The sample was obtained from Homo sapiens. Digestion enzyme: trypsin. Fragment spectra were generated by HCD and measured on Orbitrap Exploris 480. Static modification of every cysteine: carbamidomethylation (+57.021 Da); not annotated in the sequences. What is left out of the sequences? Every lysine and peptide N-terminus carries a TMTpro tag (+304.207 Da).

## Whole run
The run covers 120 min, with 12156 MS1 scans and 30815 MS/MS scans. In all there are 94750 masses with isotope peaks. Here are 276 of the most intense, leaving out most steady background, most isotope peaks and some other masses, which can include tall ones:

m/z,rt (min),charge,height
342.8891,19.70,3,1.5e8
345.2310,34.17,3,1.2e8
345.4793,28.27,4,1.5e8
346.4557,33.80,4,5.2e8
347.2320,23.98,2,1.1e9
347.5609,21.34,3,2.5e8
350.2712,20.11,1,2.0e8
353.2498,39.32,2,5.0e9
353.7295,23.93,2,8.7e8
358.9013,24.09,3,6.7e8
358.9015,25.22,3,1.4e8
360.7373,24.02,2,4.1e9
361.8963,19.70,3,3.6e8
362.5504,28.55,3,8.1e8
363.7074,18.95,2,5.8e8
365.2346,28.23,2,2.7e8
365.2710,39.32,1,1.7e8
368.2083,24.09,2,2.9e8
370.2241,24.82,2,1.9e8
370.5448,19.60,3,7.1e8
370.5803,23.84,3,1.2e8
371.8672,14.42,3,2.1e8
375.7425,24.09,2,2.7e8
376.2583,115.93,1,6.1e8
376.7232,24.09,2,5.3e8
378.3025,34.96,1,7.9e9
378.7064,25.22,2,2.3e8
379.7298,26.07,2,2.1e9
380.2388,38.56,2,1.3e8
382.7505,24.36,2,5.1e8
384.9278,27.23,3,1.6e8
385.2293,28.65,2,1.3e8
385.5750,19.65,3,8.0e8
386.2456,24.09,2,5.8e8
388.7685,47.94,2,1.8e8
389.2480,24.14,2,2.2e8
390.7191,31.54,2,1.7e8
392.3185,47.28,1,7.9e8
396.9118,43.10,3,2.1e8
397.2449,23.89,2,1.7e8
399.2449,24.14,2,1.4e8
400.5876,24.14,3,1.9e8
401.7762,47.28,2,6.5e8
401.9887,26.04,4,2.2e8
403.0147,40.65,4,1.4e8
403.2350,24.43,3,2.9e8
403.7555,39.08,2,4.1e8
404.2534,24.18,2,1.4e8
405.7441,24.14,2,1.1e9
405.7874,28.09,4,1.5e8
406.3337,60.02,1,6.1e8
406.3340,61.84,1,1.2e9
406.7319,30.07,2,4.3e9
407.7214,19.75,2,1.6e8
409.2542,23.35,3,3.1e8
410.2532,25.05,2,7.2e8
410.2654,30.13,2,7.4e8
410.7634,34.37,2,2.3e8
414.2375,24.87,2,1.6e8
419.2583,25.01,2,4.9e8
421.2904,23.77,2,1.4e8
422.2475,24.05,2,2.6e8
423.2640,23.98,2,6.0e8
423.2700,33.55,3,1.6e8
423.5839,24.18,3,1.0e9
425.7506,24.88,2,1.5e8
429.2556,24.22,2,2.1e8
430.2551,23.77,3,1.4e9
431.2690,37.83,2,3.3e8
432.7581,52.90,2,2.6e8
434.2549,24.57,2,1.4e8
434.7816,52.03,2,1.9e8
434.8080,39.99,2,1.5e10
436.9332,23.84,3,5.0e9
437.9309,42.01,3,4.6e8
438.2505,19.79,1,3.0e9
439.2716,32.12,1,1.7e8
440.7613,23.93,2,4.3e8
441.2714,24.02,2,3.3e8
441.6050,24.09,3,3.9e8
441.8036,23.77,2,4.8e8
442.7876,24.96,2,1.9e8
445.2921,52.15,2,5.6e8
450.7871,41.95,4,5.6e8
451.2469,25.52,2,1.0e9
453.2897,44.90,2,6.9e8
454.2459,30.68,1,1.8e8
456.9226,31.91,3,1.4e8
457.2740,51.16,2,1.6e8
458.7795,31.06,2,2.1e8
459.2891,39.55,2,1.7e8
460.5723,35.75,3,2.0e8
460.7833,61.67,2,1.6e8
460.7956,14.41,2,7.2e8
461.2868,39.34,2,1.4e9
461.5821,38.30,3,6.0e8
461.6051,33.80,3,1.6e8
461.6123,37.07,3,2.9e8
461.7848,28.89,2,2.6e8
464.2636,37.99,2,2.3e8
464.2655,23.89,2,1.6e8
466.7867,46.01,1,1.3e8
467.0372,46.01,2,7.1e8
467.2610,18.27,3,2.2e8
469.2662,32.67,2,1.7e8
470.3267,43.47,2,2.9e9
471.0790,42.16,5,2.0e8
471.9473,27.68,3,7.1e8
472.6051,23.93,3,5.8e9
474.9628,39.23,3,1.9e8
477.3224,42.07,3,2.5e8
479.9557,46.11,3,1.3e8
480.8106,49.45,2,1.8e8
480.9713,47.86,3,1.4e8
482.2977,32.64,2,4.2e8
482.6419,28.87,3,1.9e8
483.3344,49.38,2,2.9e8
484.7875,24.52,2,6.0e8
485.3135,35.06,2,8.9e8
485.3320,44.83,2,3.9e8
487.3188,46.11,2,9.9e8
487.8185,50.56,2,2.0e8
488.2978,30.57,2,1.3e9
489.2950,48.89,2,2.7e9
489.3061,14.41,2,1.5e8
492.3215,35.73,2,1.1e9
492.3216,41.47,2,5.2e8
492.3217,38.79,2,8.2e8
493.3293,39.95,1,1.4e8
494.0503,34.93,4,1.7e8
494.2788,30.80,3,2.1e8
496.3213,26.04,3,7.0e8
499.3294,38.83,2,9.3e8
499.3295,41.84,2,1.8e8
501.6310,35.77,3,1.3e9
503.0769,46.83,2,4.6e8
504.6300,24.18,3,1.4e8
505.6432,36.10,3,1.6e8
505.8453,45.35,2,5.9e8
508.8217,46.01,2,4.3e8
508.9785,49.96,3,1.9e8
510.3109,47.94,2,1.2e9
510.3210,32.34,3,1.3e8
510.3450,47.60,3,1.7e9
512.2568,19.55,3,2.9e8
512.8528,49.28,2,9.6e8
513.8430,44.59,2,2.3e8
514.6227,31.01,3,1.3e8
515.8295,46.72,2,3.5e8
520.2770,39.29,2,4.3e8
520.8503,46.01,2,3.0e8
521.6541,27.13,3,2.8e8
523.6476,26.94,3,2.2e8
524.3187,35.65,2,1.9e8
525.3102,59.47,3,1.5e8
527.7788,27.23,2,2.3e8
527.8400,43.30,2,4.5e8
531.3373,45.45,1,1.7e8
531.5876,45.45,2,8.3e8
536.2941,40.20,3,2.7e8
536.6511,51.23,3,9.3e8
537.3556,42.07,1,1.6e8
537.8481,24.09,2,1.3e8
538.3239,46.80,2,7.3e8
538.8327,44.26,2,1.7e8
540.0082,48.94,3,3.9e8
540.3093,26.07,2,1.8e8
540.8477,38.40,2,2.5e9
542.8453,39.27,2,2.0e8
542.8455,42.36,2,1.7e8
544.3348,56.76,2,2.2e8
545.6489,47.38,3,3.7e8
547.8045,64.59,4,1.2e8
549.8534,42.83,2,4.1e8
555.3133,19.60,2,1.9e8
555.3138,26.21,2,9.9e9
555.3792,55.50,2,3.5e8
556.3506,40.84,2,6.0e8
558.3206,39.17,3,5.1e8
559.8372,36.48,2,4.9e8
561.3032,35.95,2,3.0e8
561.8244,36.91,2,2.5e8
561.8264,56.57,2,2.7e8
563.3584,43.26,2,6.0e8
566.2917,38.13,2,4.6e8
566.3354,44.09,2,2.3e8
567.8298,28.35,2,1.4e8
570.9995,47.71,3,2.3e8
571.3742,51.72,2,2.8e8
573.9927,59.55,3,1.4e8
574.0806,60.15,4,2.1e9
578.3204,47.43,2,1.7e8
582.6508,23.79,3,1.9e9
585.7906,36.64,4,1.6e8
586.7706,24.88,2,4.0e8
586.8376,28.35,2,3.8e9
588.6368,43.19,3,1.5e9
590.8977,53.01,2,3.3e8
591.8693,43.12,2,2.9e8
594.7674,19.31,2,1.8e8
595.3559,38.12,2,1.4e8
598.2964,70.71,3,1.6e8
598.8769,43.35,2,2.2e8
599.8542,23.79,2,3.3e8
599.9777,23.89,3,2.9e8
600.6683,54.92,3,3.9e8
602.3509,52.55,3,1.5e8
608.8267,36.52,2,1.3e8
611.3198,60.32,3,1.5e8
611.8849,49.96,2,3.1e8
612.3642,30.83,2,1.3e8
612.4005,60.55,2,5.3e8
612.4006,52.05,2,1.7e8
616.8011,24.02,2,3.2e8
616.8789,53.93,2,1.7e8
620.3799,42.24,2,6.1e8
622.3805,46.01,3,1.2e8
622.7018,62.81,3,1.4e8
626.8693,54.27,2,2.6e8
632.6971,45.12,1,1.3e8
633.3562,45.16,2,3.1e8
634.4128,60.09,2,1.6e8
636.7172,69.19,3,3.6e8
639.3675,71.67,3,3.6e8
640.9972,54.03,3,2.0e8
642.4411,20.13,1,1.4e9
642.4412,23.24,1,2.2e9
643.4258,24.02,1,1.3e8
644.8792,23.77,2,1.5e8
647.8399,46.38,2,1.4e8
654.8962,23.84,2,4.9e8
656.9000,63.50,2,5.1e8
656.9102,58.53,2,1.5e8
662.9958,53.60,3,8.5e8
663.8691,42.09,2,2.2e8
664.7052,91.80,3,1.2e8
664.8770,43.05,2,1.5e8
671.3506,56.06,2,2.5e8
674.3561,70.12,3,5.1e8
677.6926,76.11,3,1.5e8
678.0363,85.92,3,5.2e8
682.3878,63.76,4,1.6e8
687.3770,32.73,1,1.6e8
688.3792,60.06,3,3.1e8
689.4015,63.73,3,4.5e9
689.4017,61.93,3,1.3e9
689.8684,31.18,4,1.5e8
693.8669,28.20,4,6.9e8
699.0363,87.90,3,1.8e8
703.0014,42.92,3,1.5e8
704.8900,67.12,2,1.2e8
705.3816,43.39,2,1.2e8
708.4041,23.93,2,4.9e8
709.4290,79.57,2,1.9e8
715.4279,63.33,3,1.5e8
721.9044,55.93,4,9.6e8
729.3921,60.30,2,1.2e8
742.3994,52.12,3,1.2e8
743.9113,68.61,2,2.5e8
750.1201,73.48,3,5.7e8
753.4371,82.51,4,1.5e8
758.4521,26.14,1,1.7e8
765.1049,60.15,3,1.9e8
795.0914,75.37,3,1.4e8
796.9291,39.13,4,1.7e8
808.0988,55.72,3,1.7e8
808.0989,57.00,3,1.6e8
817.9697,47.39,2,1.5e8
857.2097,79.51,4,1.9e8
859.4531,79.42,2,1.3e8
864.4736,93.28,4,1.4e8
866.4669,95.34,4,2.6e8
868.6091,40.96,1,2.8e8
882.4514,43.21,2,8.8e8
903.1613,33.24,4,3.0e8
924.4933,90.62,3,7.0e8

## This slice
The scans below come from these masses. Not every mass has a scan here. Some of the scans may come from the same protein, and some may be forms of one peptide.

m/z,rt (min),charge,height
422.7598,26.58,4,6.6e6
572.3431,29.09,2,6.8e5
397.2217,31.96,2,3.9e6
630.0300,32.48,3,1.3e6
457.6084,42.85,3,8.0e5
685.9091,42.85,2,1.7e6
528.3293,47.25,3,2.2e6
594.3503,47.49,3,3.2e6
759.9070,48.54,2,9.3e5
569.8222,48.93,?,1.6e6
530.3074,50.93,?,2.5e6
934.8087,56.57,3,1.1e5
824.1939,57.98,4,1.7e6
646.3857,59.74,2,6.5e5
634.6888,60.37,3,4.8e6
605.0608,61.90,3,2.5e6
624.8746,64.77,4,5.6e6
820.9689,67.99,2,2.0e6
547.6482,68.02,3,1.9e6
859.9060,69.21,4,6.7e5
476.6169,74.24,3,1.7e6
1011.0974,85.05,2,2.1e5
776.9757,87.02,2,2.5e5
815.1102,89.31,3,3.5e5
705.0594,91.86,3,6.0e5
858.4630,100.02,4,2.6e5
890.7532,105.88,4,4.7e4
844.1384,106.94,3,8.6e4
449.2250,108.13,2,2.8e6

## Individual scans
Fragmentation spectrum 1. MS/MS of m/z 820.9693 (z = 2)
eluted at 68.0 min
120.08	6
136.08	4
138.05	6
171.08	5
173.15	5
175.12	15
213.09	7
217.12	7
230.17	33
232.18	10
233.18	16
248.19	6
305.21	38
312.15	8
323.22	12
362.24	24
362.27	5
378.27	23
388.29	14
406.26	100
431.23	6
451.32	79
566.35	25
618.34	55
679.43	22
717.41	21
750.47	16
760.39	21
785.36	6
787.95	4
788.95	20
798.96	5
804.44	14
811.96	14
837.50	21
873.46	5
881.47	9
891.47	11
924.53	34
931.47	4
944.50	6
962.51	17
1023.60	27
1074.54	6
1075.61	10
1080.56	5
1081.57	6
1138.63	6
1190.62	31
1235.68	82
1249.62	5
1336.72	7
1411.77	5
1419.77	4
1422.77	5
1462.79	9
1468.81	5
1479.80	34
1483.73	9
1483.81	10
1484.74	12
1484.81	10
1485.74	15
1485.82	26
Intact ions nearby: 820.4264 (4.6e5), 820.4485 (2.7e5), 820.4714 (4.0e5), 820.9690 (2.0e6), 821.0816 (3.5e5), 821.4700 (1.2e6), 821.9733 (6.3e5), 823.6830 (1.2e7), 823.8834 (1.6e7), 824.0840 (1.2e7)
Best match: TPDVSSALDK [99%]
Source protein: Apolipoprotein C-I (APOC1, P02654)
Assignments:
451.32 y(1)
566.35 y(2)
679.43 y(3)
750.47 y(4)
837.50 y(5)
924.53 y(6)
1023.60 y(7)
1138.63 y(8)
1235.68 y(9)
406.26 b(1)
618.34 b(3)
717.41 b(4)
804.44 b(5)
891.47 b(6)
962.51 b(7)
1190.62 b(9)
873.46 b(6)-H2O
944.50 b(7)-H2O
378.27 a(1)
811.96 p-H2O(2+)
213.09 PD internal
312.15 PDV internal
305.21 tag ion

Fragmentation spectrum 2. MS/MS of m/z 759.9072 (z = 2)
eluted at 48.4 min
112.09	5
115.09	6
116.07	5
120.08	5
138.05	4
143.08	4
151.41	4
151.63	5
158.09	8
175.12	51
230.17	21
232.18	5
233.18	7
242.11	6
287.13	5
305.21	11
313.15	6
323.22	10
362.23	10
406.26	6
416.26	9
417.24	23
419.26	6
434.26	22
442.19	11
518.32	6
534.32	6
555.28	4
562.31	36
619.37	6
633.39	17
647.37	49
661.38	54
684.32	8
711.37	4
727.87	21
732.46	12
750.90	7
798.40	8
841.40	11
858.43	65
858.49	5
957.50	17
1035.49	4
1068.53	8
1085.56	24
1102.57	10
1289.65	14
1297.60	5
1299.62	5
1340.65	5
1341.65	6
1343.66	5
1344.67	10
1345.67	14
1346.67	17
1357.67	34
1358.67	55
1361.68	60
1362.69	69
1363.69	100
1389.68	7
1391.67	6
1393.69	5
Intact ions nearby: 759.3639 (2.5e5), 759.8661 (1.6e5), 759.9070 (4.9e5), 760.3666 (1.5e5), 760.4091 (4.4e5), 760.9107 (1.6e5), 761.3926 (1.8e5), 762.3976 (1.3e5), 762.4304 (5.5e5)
Best match: EQVPSGAELER [99%]
Source protein: LIM domain only protein 7 (LMO7, Q8WWI1)
Assignments:
175.12 y(1)
417.24 y(3)
858.43 y(8)
957.50 y(9)
1085.56 y(10)
434.26 b(1)
562.31 b(2)
661.38 b(3)
1102.57 b(8)
158.09 y(1)-NH3
287.13 y(2)-NH3
841.40 y(8)-NH3
1068.53 y(10)-NH3
406.26 a(1)
534.32 a(2)
633.39 a(3)
750.90 p-H2O(2+)
242.11 PSG internal
313.15 PSGA internal
442.19 PSGAE internal
555.28 PSGAEL internal
112.09 imm(R-NH3)
305.21 tag ion

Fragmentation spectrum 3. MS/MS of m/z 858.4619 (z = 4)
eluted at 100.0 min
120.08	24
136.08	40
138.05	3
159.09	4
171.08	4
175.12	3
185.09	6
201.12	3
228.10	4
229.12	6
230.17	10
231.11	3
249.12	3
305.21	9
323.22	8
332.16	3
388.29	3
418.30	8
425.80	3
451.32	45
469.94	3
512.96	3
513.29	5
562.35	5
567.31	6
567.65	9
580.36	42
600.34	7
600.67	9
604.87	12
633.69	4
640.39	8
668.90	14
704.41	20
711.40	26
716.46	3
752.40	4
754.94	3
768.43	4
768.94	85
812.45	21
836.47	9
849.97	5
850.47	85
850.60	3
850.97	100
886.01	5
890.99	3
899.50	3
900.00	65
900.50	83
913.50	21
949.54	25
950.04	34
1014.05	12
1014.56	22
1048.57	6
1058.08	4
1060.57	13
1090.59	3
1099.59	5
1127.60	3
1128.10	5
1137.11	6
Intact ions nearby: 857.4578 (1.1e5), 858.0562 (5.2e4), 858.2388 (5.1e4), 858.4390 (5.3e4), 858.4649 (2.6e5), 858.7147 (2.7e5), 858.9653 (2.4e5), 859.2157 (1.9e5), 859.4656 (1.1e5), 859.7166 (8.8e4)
Best match: IKWGDAGAEYVVESTGVFTTMEK [99%]
Source protein: Glyceraldehyde-3-phosphate dehydrogenase (GAPDH, P04406)
Assignments:
451.32 y(1)
580.36 y(2)
711.40 y(3)
812.45 y(4)
913.50 y(5)
1060.57 y(6)
418.30 b(1)
850.60 b(2)
425.80 b(2)(2+)
604.87 b(5)(2+)
640.39 b(6)(2+)
668.90 b(7)(2+)
704.41 b(8)(2+)
768.94 b(9)(2+)
850.47 b(10)(2+)
900.00 b(11)(2+)
949.54 b(12)(2+)
1014.05 b(13)(2+)
562.35 y(2)-H2O
890.99 b(11)-H2O(2+)
1048.57 b(14)-H2O(2+)
1099.59 b(15)-NH3(2+)
1127.60 b(16)-H2O(2+)
201.12 VE-CO internal
229.12 VE internal
231.11 FT-H2O internal
249.12 FT internal
120.08 imm(F)
136.08 imm(Y)
159.09 imm(W)
305.21 tag ion
850.97 b(10)(2+) 13C
900.50 b(11)(2+) 13C
950.04 b(12)(2+) 13C
1014.56 b(13)(2+) 13C
1128.10 b(16)-H2O(2+) 13C

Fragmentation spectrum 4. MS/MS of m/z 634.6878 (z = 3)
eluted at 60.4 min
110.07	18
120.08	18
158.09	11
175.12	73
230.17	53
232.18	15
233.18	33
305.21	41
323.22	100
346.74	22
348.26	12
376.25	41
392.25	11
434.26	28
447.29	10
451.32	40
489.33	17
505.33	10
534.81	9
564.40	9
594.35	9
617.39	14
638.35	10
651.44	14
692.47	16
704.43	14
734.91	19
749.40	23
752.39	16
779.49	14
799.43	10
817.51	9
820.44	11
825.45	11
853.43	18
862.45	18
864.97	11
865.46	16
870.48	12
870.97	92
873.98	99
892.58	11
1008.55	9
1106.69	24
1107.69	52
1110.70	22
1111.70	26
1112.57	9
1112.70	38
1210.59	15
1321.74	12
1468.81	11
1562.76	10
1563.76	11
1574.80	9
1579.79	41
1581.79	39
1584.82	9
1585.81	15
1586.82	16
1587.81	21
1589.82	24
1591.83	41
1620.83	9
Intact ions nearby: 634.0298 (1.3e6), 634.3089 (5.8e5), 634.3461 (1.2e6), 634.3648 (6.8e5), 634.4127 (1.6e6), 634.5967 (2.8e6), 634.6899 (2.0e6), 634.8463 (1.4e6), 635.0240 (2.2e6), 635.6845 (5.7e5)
Best match: not identified

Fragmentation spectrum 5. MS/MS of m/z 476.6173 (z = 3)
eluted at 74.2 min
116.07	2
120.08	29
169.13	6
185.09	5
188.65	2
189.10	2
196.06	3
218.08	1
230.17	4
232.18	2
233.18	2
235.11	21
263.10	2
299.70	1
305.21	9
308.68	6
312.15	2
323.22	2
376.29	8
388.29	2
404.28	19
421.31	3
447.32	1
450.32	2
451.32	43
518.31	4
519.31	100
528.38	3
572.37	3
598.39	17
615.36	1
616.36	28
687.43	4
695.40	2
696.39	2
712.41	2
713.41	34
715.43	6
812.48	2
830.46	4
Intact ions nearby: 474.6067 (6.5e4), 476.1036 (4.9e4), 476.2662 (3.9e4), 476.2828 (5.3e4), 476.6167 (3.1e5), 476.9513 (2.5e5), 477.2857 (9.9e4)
Best match: DVPTYPK [40%] / VAPEEFK [10%]
The fragments do not clearly separate these candidates.
Source protein: High affinity cGMP-specific 3',5'-cyclic phosphodiesterase 9A (PDE9A, O76083), if the peptide is right
Assignments under the best match:
451.32 y(1)
812.48 y(4)
519.31 b(2)
616.36 b(3)
305.21 tag ion

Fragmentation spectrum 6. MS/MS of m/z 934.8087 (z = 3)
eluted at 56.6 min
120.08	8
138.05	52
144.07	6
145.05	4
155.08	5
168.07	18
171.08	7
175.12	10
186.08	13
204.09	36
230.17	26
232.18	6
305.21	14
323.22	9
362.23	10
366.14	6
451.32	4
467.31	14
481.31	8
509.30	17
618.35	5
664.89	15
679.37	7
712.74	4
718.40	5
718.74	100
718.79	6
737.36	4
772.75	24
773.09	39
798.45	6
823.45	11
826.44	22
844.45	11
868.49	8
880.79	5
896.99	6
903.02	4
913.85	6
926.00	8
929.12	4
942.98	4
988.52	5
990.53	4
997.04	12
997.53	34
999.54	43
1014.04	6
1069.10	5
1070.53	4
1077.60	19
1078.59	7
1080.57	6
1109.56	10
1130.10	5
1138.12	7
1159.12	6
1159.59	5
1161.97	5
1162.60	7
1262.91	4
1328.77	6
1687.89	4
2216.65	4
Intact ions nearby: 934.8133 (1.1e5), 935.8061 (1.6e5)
Best match: unknown

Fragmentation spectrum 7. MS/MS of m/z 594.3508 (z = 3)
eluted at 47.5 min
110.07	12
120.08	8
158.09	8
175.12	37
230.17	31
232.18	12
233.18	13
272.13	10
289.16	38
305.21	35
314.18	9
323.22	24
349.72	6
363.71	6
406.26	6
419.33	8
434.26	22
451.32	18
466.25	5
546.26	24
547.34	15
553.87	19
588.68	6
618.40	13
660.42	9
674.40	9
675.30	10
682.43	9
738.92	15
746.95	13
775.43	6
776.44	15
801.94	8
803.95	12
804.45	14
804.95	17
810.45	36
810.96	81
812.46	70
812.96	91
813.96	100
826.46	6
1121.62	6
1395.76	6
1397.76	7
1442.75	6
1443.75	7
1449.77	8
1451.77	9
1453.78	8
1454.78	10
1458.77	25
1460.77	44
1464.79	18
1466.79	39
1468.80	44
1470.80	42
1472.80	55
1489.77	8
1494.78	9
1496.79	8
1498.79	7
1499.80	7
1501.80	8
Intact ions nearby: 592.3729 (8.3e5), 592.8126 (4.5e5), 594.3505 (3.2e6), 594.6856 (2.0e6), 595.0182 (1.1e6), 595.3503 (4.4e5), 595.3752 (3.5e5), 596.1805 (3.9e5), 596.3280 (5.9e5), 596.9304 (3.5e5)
Best match: EILKE[Methyl]QENR [85%]
Source protein: Parkinson disease protein 7 (PARK7, Q99497)
Assignments:
175.12 y(1)
289.16 y(2)
546.26 y(4)
1121.62 y(6)
674.40 y(8)(2+)
434.26 b(1)
547.34 b(2)
660.42 b(3)
618.40 b(5)(2+)
682.43 b(6)(2+)
746.95 b(7)(2+)
158.09 y(1)-NH3
272.13 y(2)-NH3
406.26 a(1)
588.68 p-NH3(3+)
305.21 tag ion

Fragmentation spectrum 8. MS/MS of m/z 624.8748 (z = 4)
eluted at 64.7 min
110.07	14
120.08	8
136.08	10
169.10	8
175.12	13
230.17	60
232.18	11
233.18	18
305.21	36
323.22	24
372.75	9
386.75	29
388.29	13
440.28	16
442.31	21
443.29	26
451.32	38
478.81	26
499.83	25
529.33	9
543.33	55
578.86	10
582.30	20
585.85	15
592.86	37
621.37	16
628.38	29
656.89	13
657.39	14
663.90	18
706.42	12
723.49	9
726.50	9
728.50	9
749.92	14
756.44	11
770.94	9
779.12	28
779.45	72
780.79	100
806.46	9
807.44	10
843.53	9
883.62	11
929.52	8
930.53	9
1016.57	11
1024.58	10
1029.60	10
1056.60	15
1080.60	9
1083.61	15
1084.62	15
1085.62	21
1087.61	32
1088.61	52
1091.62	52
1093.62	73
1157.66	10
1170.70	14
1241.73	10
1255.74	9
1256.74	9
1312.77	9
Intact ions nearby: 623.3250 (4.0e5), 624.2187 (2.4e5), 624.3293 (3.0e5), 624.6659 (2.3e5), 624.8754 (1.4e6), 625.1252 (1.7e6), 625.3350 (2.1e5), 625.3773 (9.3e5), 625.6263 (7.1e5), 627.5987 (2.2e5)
Best match: no confident match

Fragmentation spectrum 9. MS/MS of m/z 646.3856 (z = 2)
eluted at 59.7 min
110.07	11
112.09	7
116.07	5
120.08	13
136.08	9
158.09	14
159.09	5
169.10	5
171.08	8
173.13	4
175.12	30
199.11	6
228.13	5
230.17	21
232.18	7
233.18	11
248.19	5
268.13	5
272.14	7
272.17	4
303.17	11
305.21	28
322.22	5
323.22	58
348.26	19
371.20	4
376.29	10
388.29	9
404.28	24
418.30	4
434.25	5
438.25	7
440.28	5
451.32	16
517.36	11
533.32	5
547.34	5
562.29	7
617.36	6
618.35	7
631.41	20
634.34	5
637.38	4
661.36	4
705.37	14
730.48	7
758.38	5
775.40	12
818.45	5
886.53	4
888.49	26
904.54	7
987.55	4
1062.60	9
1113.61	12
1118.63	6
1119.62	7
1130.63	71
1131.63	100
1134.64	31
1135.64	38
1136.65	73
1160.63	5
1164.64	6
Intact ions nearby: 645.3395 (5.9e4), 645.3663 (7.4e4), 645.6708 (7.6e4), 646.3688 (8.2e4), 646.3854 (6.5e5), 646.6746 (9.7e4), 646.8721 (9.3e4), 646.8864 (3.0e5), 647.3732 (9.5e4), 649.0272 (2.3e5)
Best match: VINVSSVGGR [99%]
Source protein: Dehydrogenase/reductase SDR family member 9 (DHRS9, Q9BPW9)
Assignments:
175.12 y(1)
562.29 y(6)
661.36 y(7)
775.40 y(8)
888.49 y(9)
404.28 b(1)
517.36 b(2)
631.41 b(3)
730.48 b(4)
904.54 b(6)
158.09 y(1)-NH3
272.14 y(3)-NH3
371.20 y(4)-NH3
758.38 y(8)-NH3
886.53 b(6)-H2O
376.29 a(1)
637.38 p-H2O(2+)
112.09 imm(R-NH3)
305.21 tag ion

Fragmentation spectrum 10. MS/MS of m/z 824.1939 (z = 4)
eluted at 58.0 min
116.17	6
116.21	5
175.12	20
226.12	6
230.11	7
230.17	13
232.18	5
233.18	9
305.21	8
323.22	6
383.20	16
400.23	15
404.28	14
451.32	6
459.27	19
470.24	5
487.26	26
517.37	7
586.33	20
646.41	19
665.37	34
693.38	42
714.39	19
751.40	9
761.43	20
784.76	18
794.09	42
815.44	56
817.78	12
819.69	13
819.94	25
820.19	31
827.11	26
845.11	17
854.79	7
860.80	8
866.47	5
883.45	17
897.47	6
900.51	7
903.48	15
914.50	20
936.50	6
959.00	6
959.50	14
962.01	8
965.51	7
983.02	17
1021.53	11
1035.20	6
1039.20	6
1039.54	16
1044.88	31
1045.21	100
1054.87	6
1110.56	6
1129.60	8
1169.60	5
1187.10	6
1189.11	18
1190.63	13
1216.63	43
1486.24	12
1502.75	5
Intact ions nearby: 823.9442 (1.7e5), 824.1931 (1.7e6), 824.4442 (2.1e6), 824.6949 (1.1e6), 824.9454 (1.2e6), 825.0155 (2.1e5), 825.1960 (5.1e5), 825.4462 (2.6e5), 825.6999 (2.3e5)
Best match: VLEDRPLSDKGSGDSSQVTQVSPQR [99%]
Source protein: Integrin beta-3 (ITGB3, P05106)
Assignments:
175.12 y(1)
400.23 y(3)
487.26 y(4)
586.33 y(5)
714.39 y(6)
815.44 y(7)
914.50 y(8)
1129.60 y(10)
1216.63 y(11)
983.02 y(16)(2+)
1189.11 y(20)(2+)
845.11 y(21)(3+)
883.45 y(22)(3+)
404.28 b(1)
517.37 b(2)
646.41 b(3)
761.43 b(4)
459.27 b(5)(2+)
665.37 b(9)(2+)
693.38 b(14)(3+)
751.40 b(16)(3+)
1190.63 b(17)(2+)
794.09 b(17)(3+)
827.11 b(18)(3+)
860.80 b(19)(3+)
903.48 b(20)(3+)
936.50 b(21)(3+)
965.51 b(22)(3+)
383.20 y(3)-NH3
470.24 y(4)-NH3
897.47 y(8)-NH3
900.51 b(5)-NH3
819.69 p-H2O(4+)
819.94 p-NH3(4+)
226.12 PQ internal
230.11 TQ internal
305.21 tag ion
820.19 p-NH3(4+) 13C

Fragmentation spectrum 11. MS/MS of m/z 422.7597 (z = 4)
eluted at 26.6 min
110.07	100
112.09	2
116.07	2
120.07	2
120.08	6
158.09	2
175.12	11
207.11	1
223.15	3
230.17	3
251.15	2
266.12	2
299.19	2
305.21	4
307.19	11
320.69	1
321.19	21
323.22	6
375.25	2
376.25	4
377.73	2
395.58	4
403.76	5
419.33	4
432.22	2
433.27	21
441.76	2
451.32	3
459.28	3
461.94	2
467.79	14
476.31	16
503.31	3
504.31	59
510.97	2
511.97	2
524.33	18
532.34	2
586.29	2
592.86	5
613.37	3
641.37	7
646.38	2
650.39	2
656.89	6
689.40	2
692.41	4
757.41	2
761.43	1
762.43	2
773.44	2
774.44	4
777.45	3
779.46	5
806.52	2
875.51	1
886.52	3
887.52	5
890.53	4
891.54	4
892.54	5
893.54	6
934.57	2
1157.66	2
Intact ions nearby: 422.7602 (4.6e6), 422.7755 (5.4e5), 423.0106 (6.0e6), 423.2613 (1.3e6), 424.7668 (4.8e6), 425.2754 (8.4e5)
Best match: no confident match

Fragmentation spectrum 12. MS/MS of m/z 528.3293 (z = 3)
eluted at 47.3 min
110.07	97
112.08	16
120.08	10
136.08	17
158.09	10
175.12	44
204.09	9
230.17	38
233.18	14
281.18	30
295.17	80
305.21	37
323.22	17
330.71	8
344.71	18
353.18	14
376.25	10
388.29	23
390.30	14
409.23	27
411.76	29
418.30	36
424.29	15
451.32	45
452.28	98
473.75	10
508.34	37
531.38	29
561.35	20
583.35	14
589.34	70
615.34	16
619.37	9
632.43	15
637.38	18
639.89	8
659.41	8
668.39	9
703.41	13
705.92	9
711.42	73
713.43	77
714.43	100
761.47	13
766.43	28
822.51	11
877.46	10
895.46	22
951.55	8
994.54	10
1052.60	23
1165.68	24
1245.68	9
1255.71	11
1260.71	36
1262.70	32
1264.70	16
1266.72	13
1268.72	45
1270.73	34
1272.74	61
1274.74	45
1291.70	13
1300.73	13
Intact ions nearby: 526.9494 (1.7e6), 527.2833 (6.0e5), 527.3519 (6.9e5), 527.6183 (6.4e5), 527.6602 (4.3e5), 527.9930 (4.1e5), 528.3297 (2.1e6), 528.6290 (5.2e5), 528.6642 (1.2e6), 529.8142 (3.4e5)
Best match: LITEGASKR [98%]
Source protein: Isocitrate dehydrogenase [NAD] subunit alpha, mitochondrial (IDH3A, P50213)
Assignments:
175.12 y(1)
822.51 y(5)
411.76 y(5)(2+)
951.55 y(6)
1052.60 y(7)
1165.68 y(8)
583.35 y(8)(2+)
418.30 b(1)
531.38 b(2)
632.43 b(3)
761.47 b(4)
158.09 y(1)-NH3
390.30 a(1)
305.21 tag ion
Probably co-isolated: FHVEEEGK, charge 3, m/z 528.29; its peaks: y(1) 451.32, y(2) 508.34, b(2) 589.34, y(3) 637.38, y(4) 766.43, y(5) 895.46, y(6) 994.54

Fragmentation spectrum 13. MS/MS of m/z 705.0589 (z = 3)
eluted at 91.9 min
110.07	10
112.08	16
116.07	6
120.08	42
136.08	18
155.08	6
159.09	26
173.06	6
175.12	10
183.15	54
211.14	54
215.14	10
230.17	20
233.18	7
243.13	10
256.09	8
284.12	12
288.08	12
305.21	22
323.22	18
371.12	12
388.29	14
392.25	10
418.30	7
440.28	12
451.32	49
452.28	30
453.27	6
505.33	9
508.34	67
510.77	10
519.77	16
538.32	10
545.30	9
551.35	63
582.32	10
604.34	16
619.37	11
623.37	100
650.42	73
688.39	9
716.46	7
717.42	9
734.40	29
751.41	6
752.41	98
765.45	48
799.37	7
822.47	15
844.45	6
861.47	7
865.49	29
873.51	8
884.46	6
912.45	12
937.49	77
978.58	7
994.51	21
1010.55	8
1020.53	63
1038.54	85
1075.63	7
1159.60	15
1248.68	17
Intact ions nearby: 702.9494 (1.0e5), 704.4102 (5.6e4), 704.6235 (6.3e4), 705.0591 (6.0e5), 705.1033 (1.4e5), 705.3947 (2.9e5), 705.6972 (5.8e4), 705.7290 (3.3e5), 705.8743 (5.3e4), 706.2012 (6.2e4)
Best match: FVVDGDTPLIEN[Deamidated]GK [99%]
Source protein: Unconventional myosin-Id (MYO1D, O94832)
Assignments:
451.32 y(1)
508.34 y(2)
623.37 y(3)
752.41 y(4)
865.49 y(5)
978.58 y(6)
1075.63 y(7)
538.32 y(7)(2+)
452.28 b(1)
551.35 b(2)
650.42 b(3)
765.45 b(4)
822.47 b(5)
937.49 b(6)
1038.54 b(7)
1248.68 b(9)
734.40 y(4)-H2O
1020.53 b(7)-H2O
1010.55 a(7)
173.06 DG internal
183.15 PL-CO internal
211.14 PL internal
215.14 IE-CO internal
243.13 IE internal
288.08 DGD internal
453.27 PLIE internal
120.08 imm(F)
305.21 tag ion

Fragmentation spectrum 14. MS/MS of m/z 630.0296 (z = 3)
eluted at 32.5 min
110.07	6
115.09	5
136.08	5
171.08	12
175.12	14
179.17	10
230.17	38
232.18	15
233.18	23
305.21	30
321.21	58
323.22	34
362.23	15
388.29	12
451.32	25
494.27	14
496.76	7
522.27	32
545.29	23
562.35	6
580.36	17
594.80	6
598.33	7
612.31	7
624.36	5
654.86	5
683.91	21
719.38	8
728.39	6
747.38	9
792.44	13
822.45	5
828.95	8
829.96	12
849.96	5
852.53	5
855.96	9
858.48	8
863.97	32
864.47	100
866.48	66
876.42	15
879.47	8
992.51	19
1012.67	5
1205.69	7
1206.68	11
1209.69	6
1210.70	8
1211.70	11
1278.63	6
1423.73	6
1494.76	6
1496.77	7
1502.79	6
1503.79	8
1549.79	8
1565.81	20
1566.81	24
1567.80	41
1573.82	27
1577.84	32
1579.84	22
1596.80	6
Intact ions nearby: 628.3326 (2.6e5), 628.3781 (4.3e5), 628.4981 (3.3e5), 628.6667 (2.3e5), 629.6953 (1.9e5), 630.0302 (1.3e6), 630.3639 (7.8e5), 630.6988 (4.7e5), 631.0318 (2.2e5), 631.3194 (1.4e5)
Best match: GCPQEKEK [99%]
Source protein: Integrin beta-3 (ITGB3, P05106)
Assignments:
451.32 y(1)
580.36 y(2)
1012.67 y(3)
683.91 y(6)(2+)
362.23 b(1)
522.27 b(2)
747.38 b(4)
876.42 b(5)
654.86 b(6)(2+)
719.38 b(7)(2+)
562.35 y(2)-H2O
494.27 a(2)
624.36 p-NH3(3+)
305.21 tag ion

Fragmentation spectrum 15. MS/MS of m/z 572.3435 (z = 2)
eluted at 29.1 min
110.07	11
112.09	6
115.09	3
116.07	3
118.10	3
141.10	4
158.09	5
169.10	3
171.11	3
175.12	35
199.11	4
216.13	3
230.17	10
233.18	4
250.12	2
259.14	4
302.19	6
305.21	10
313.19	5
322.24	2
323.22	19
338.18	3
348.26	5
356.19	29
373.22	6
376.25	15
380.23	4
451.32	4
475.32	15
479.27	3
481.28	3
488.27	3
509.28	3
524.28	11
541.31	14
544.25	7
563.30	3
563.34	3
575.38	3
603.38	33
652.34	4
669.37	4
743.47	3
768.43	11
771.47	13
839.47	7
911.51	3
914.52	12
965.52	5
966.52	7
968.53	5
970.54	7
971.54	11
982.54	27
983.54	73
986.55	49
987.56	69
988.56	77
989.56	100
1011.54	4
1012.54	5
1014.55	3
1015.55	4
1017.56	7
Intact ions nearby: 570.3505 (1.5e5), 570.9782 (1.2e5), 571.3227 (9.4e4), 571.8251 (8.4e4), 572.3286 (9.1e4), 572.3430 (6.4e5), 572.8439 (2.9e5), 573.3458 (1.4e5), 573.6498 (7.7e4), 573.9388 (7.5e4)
Best match: AVQPAPTR [99%]
Source protein: SH3 domain-containing protein 19 (SH3D19, Q5HYK7)
Assignments:
175.12 y(1)
373.22 y(3)
541.31 y(5)
669.37 y(6)
768.43 y(7)
376.25 b(1)
475.32 b(2)
603.38 b(3)
771.47 b(5)
158.09 y(1)-NH3
259.14 y(2)-NH3
356.19 y(3)-NH3
524.28 y(5)-NH3
652.34 y(6)-NH3
348.26 a(1)
575.38 a(3)
743.47 a(5)
563.34 p-H2O(2+)
112.09 imm(R-NH3)
305.21 tag ion

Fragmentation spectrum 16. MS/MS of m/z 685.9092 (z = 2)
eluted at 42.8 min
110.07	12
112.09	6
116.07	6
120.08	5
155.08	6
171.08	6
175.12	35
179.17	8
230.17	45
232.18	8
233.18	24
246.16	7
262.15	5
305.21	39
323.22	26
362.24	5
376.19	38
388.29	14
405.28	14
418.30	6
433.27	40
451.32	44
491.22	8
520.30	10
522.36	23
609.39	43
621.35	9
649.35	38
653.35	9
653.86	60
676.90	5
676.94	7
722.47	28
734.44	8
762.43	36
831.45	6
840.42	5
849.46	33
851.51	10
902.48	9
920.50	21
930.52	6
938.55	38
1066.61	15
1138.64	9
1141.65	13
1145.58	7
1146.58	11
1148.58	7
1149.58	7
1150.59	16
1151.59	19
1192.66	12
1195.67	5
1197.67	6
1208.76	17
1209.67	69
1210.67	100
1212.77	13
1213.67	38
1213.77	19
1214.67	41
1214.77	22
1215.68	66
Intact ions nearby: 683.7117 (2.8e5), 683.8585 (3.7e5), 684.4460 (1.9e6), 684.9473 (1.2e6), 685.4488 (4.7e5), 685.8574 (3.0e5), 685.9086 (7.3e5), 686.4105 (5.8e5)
Best match: QSELSAK [99%]
Source protein: Apolipoprotein C-I (APOC1, P02654)
Assignments:
451.32 y(1)
522.36 y(2)
609.39 y(3)
722.47 y(4)
851.51 y(5)
938.55 y(6)
433.27 b(1)
520.30 b(2)
649.35 b(3)
762.43 b(4)
849.46 b(5)
920.50 b(6)
831.45 b(5)-H2O
902.48 b(6)-H2O
405.28 a(1)
621.35 a(3)
734.44 a(4)
676.90 p-H2O(2+)
305.21 tag ion

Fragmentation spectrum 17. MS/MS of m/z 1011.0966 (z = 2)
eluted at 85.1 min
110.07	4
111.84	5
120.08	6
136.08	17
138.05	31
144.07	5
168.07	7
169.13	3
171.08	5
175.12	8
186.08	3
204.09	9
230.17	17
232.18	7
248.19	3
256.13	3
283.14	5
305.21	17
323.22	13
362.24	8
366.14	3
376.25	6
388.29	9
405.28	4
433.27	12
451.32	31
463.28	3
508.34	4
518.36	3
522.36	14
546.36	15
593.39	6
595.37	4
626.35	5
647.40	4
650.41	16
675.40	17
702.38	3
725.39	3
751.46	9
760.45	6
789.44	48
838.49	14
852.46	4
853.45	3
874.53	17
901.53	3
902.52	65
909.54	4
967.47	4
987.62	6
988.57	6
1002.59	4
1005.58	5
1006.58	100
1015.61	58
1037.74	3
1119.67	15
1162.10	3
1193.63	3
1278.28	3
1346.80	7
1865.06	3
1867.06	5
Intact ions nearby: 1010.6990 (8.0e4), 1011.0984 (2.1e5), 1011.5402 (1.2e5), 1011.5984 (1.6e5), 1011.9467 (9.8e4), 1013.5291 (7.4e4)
Best match: GALQ[Deamidated]NIIPASTGAAK [99%]
Source protein: Glyceraldehyde-3-phosphate dehydrogenase (GAPDH, P04406)
Assignments:
451.32 y(1)
522.36 y(2)
593.39 y(3)
650.41 y(4)
751.46 y(5)
838.49 y(6)
909.54 y(7)
1006.58 y(8)
1119.67 y(9)
1346.80 y(11)
362.24 b(1)
433.27 b(2)
546.36 b(3)
675.40 b(4)
789.44 b(5)
902.52 b(6)
1015.61 b(7)
988.57 y(8)-H2O
405.28 a(2)
518.36 a(3)
647.40 a(4)
874.53 a(6)
987.62 a(7)
1002.59 p-NH3(2+)
256.13 PAS internal
305.21 tag ion

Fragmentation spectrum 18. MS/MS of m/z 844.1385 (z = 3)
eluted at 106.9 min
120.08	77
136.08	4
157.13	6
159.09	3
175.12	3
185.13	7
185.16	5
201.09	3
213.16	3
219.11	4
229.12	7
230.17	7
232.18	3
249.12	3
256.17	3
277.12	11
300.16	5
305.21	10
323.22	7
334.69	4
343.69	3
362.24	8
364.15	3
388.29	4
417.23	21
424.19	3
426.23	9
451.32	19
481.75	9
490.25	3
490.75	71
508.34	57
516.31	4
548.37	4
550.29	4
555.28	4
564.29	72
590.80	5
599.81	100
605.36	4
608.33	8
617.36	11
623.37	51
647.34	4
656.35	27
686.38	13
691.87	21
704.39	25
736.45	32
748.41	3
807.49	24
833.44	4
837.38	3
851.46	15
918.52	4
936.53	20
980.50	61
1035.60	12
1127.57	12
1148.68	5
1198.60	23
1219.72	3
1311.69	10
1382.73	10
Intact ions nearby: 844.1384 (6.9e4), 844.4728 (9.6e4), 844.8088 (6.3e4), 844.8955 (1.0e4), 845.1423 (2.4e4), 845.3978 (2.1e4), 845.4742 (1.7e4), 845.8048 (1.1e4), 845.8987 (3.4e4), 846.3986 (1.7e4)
Best match: GPGTSFEFALAIVEALN[Deamidated]GK [99%]
Source protein: Parkinson disease protein 7 (PARK7, Q99497)
Assignments:
451.32 y(1)
508.34 y(2)
623.37 y(3)
736.45 y(4)
807.49 y(5)
936.53 y(6)
1035.60 y(7)
1148.68 y(8)
1219.72 y(9)
362.24 b(1)
516.31 b(3)
617.36 b(4)
704.39 b(5)
851.46 b(6)
980.50 b(7)
1127.57 b(8)
1198.60 b(9)
1311.69 b(10)
1382.73 b(11)
605.36 y(3)-H2O
918.52 y(6)-H2O
686.38 b(5)-H2O
833.44 b(6)-H2O
157.13 AL-CO internal
185.13 AL internal
185.16 IV-CO internal
201.09 EA internal
213.16 IV internal
219.11 FA internal
229.12 VE internal
249.12 FE-CO internal
256.17 ALA internal
277.12 FE internal
300.16 VEA internal
364.15 SFE internal
424.19 FEF internal
120.08 imm(F)
305.21 tag ion

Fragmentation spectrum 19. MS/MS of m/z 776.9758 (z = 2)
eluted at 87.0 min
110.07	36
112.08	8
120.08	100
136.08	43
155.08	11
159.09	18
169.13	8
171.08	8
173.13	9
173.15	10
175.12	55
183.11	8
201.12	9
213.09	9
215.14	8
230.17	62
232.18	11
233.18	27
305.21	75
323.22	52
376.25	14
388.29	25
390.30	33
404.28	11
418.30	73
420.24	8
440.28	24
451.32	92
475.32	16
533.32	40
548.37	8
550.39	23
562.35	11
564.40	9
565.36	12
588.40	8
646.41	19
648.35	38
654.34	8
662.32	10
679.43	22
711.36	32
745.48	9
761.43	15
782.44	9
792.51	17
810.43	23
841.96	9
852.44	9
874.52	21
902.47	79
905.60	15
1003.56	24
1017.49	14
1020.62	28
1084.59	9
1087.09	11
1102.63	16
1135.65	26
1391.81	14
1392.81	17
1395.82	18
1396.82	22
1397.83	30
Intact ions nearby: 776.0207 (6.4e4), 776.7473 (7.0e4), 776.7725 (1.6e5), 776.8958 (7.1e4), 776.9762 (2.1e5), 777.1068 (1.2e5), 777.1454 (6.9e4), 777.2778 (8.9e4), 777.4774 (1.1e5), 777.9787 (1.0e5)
Best match: IN[Deamidated]DIIEVK [99%]
Source protein: Unconventional myosin-Id (MYO1D, O94832)
Assignments:
451.32 y(1)
550.39 y(2)
679.43 y(3)
792.51 y(4)
905.60 y(5)
1020.62 y(6)
1135.65 y(7)
418.30 b(1)
533.32 b(2)
648.35 b(3)
761.43 b(4)
874.52 b(5)
1003.56 b(6)
1102.63 b(7)
390.30 a(1)
305.21 tag ion

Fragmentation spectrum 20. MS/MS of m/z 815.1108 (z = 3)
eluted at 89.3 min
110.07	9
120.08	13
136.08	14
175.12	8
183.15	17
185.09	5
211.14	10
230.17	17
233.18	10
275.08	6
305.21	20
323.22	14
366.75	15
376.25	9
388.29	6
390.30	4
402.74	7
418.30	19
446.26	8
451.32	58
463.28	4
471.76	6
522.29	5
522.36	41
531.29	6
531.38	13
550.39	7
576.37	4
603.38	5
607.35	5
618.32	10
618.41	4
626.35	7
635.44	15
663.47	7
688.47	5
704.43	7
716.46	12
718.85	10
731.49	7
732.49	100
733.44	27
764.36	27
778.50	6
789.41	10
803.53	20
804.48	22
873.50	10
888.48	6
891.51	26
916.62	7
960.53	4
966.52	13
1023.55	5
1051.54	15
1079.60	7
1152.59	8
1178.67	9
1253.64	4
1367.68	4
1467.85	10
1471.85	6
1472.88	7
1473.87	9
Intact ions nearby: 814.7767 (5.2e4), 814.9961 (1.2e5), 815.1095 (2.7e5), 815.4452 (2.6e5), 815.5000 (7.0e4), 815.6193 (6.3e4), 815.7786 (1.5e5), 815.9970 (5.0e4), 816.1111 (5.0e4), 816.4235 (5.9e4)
Best match: IISN[Deamidated]ASCTTNCLAPLAK [99%]
Source protein: Glyceraldehyde-3-phosphate dehydrogenase (GAPDH, P04406)
Assignments:
451.32 y(1)
522.36 y(2)
635.44 y(3)
732.49 y(4)
366.75 y(4)(2+)
803.53 y(5)
916.62 y(6)
418.30 b(1)
531.38 b(2)
618.41 b(3)
733.44 b(4)
804.48 b(5)
891.51 b(6)
1051.54 b(7)
1152.59 b(8)
1253.64 b(9)
1367.68 b(10)
873.50 b(6)-H2O
390.30 a(1)
1023.55 a(7)
183.15 PL-CO internal
211.14 PL internal
275.08 NC internal
305.21 tag ion

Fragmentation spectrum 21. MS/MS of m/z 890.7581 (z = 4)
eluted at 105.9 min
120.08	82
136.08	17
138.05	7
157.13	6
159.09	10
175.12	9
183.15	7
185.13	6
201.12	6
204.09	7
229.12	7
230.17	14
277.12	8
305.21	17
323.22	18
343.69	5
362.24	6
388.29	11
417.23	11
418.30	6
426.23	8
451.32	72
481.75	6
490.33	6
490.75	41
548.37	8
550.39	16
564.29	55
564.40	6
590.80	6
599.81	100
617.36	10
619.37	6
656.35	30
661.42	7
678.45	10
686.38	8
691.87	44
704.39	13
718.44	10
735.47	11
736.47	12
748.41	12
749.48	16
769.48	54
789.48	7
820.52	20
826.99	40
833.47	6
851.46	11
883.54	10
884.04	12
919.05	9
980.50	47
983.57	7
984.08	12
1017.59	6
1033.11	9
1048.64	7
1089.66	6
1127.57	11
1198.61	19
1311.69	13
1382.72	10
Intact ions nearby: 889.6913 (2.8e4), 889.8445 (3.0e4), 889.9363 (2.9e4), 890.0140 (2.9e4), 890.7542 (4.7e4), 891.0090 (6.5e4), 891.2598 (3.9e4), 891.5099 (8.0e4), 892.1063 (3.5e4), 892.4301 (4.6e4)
Against scan 18, this peptide measures about 1029.61 Da heavier. Shared peaks include scan 18's b(5), b(6), b(7), b(8), b(9), b(10), b(11) and y(1).
Best match: GPGTSFEFALAIVEALN[Deamidated]GKEVAAQVK [99%]
Source protein: Parkinson disease protein 7 (PARK7, Q99497)
Assignments:
451.32 y(1)
550.39 y(2)
678.45 y(3)
749.48 y(4)
820.52 y(5)
1048.64 y(7)
769.48 y(9)(2+)
826.99 y(10)(2+)
883.54 y(11)(2+)
919.05 y(12)(2+)
983.57 y(13)(2+)
1033.11 y(14)(2+)
1089.66 y(15)(2+)
362.24 b(1)
617.36 b(4)
704.39 b(5)
851.46 b(6)
980.50 b(7)
1127.57 b(8)
1198.61 b(9)
1311.69 b(10)
1382.72 b(11)
661.42 y(3)-NH3
686.38 b(5)-H2O
157.13 AL-CO internal
185.13 AL internal
201.12 VE-CO internal
229.12 VE internal
277.12 FE internal
490.33 GK internal
619.37 GKE internal
718.44 LN[Deamidated]GK internal
120.08 imm(F)
305.21 tag ion
884.04 y(11)(2+) 13C
984.08 y(13)(2+) 13C

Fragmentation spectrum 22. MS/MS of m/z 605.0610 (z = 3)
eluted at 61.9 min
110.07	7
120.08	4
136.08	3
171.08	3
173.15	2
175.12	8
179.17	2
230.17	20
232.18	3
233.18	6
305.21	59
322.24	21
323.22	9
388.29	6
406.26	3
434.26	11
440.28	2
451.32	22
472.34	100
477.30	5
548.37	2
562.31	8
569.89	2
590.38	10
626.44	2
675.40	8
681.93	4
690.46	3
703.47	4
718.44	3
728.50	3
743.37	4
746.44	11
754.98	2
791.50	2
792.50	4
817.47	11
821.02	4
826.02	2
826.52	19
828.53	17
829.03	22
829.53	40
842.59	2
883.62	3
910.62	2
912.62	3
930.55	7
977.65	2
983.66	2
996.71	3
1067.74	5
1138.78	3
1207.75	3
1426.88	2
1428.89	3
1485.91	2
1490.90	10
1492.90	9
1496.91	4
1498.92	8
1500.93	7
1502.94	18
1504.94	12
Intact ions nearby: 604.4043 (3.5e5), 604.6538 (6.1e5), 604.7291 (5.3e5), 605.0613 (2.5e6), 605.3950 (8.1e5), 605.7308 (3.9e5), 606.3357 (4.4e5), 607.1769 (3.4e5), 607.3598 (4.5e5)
Best match: EQLAALKK [99%]
Source protein: ATPase inhibitor, mitochondrial (ATP5IF1, Q9UII2)
Assignments:
451.32 y(1)
883.62 y(2)
996.71 y(3)
1067.74 y(4)
1138.78 y(5)
569.89 y(5)(2+)
626.44 y(6)(2+)
690.46 y(7)(2+)
434.26 b(1)
562.31 b(2)
675.40 b(3)
746.44 b(4)
817.47 b(5)
930.55 b(6)
681.93 b(7)(2+)
406.26 a(1)
718.44 a(4)
305.21 tag ion

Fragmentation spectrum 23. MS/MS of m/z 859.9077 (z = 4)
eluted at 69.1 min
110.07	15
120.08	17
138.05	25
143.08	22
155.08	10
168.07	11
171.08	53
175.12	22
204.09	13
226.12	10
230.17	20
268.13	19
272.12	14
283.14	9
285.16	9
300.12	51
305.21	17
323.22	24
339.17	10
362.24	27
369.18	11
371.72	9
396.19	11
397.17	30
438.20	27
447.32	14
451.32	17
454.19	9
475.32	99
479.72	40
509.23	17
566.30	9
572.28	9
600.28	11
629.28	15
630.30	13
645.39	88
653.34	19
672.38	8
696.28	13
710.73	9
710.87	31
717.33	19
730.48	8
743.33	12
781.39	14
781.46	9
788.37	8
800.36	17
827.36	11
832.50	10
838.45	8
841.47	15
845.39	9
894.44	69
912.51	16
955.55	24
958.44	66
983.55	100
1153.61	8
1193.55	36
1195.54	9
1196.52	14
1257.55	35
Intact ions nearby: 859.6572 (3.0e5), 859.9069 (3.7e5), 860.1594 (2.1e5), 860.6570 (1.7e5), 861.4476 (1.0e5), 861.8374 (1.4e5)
Best match: unassigned

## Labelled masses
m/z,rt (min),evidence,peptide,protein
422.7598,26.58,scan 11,no label,-
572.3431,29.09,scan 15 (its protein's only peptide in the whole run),AVQPAPTR,SH3D19 (rests on one peptide)
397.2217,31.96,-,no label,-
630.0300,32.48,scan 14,GCPQEKEK,ITGB3
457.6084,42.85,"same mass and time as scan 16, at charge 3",QSELSAK,APOC1
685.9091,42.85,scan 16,QSELSAK,APOC1
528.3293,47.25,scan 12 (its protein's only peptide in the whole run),LITEGASKR,IDH3A (rests on one peptide)
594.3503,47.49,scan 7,EILKE[Methyl]QENR,PARK7
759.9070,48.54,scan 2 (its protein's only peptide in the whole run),EQVPSGAELER,LMO7 (rests on one peptide)
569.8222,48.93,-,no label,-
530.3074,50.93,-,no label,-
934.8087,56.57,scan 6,no label,-
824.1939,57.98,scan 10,VLEDRPLSDKGSGDSSQVTQVSPQR,ITGB3
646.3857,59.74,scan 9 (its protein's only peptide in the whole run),VINVSSVGGR,DHRS9 (rests on one peptide)
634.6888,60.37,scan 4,no label,-
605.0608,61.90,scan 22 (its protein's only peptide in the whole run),EQLAALKK,ATP5IF1 (rests on one peptide)
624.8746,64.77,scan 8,no label,-
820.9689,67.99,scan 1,TPDVSSALDK,APOC1
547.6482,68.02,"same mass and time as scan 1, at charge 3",TPDVSSALDK,APOC1
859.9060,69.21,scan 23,no label,-
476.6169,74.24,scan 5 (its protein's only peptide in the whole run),DVPTYPK (only a guess),"PDE9A, if the peptide is right (rests on one peptide)"
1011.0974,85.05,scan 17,GALQ[Deamidated]NIIPASTGAAK,GAPDH
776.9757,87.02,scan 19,IN[Deamidated]DIIEVK,MYO1D
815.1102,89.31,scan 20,IISN[Deamidated]ASCTTNCLAPLAK,GAPDH
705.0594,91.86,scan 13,FVVDGDTPLIEN[Deamidated]GK,MYO1D
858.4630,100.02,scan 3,IKWGDAGAEYVVESTGVFTTMEK,GAPDH
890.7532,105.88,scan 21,GPGTSFEFALAIVEALN[Deamidated]GKEVAAQVK,PARK7
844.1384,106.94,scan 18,GPGTSFEFALAIVEALN[Deamidated]GK,PARK7
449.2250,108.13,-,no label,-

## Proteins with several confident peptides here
- Scans 1 and 16: 2 peptides of Apolipoprotein C-I (APOC1, P02654). These scans cover residues 27-36 and 57-63 of its 83 residues.
- Scans 3, 17 and 20: 3 peptides of Glyceraldehyde-3-phosphate dehydrogenase (GAPDH, P04406). These scans cover residues 85-107, 146-162 and 201-215 of its 335 residues.
- Scans 7, 18 and 21: 3 peptides of Parkinson disease protein 7 (PARK7, Q99497). These scans cover residues 90-98 and 157-182 of its 189 residues.
- Scans 10 and 14: 2 peptides of Integrin beta-3 (ITGB3, P05106). These scans cover residues 89-113 and 431-438 of its 788 residues.
- Scans 13 and 19: 2 peptides of Unconventional myosin-Id (MYO1D, O94832). These scans cover residues 282-295 and 359-366 of its 1006 residues.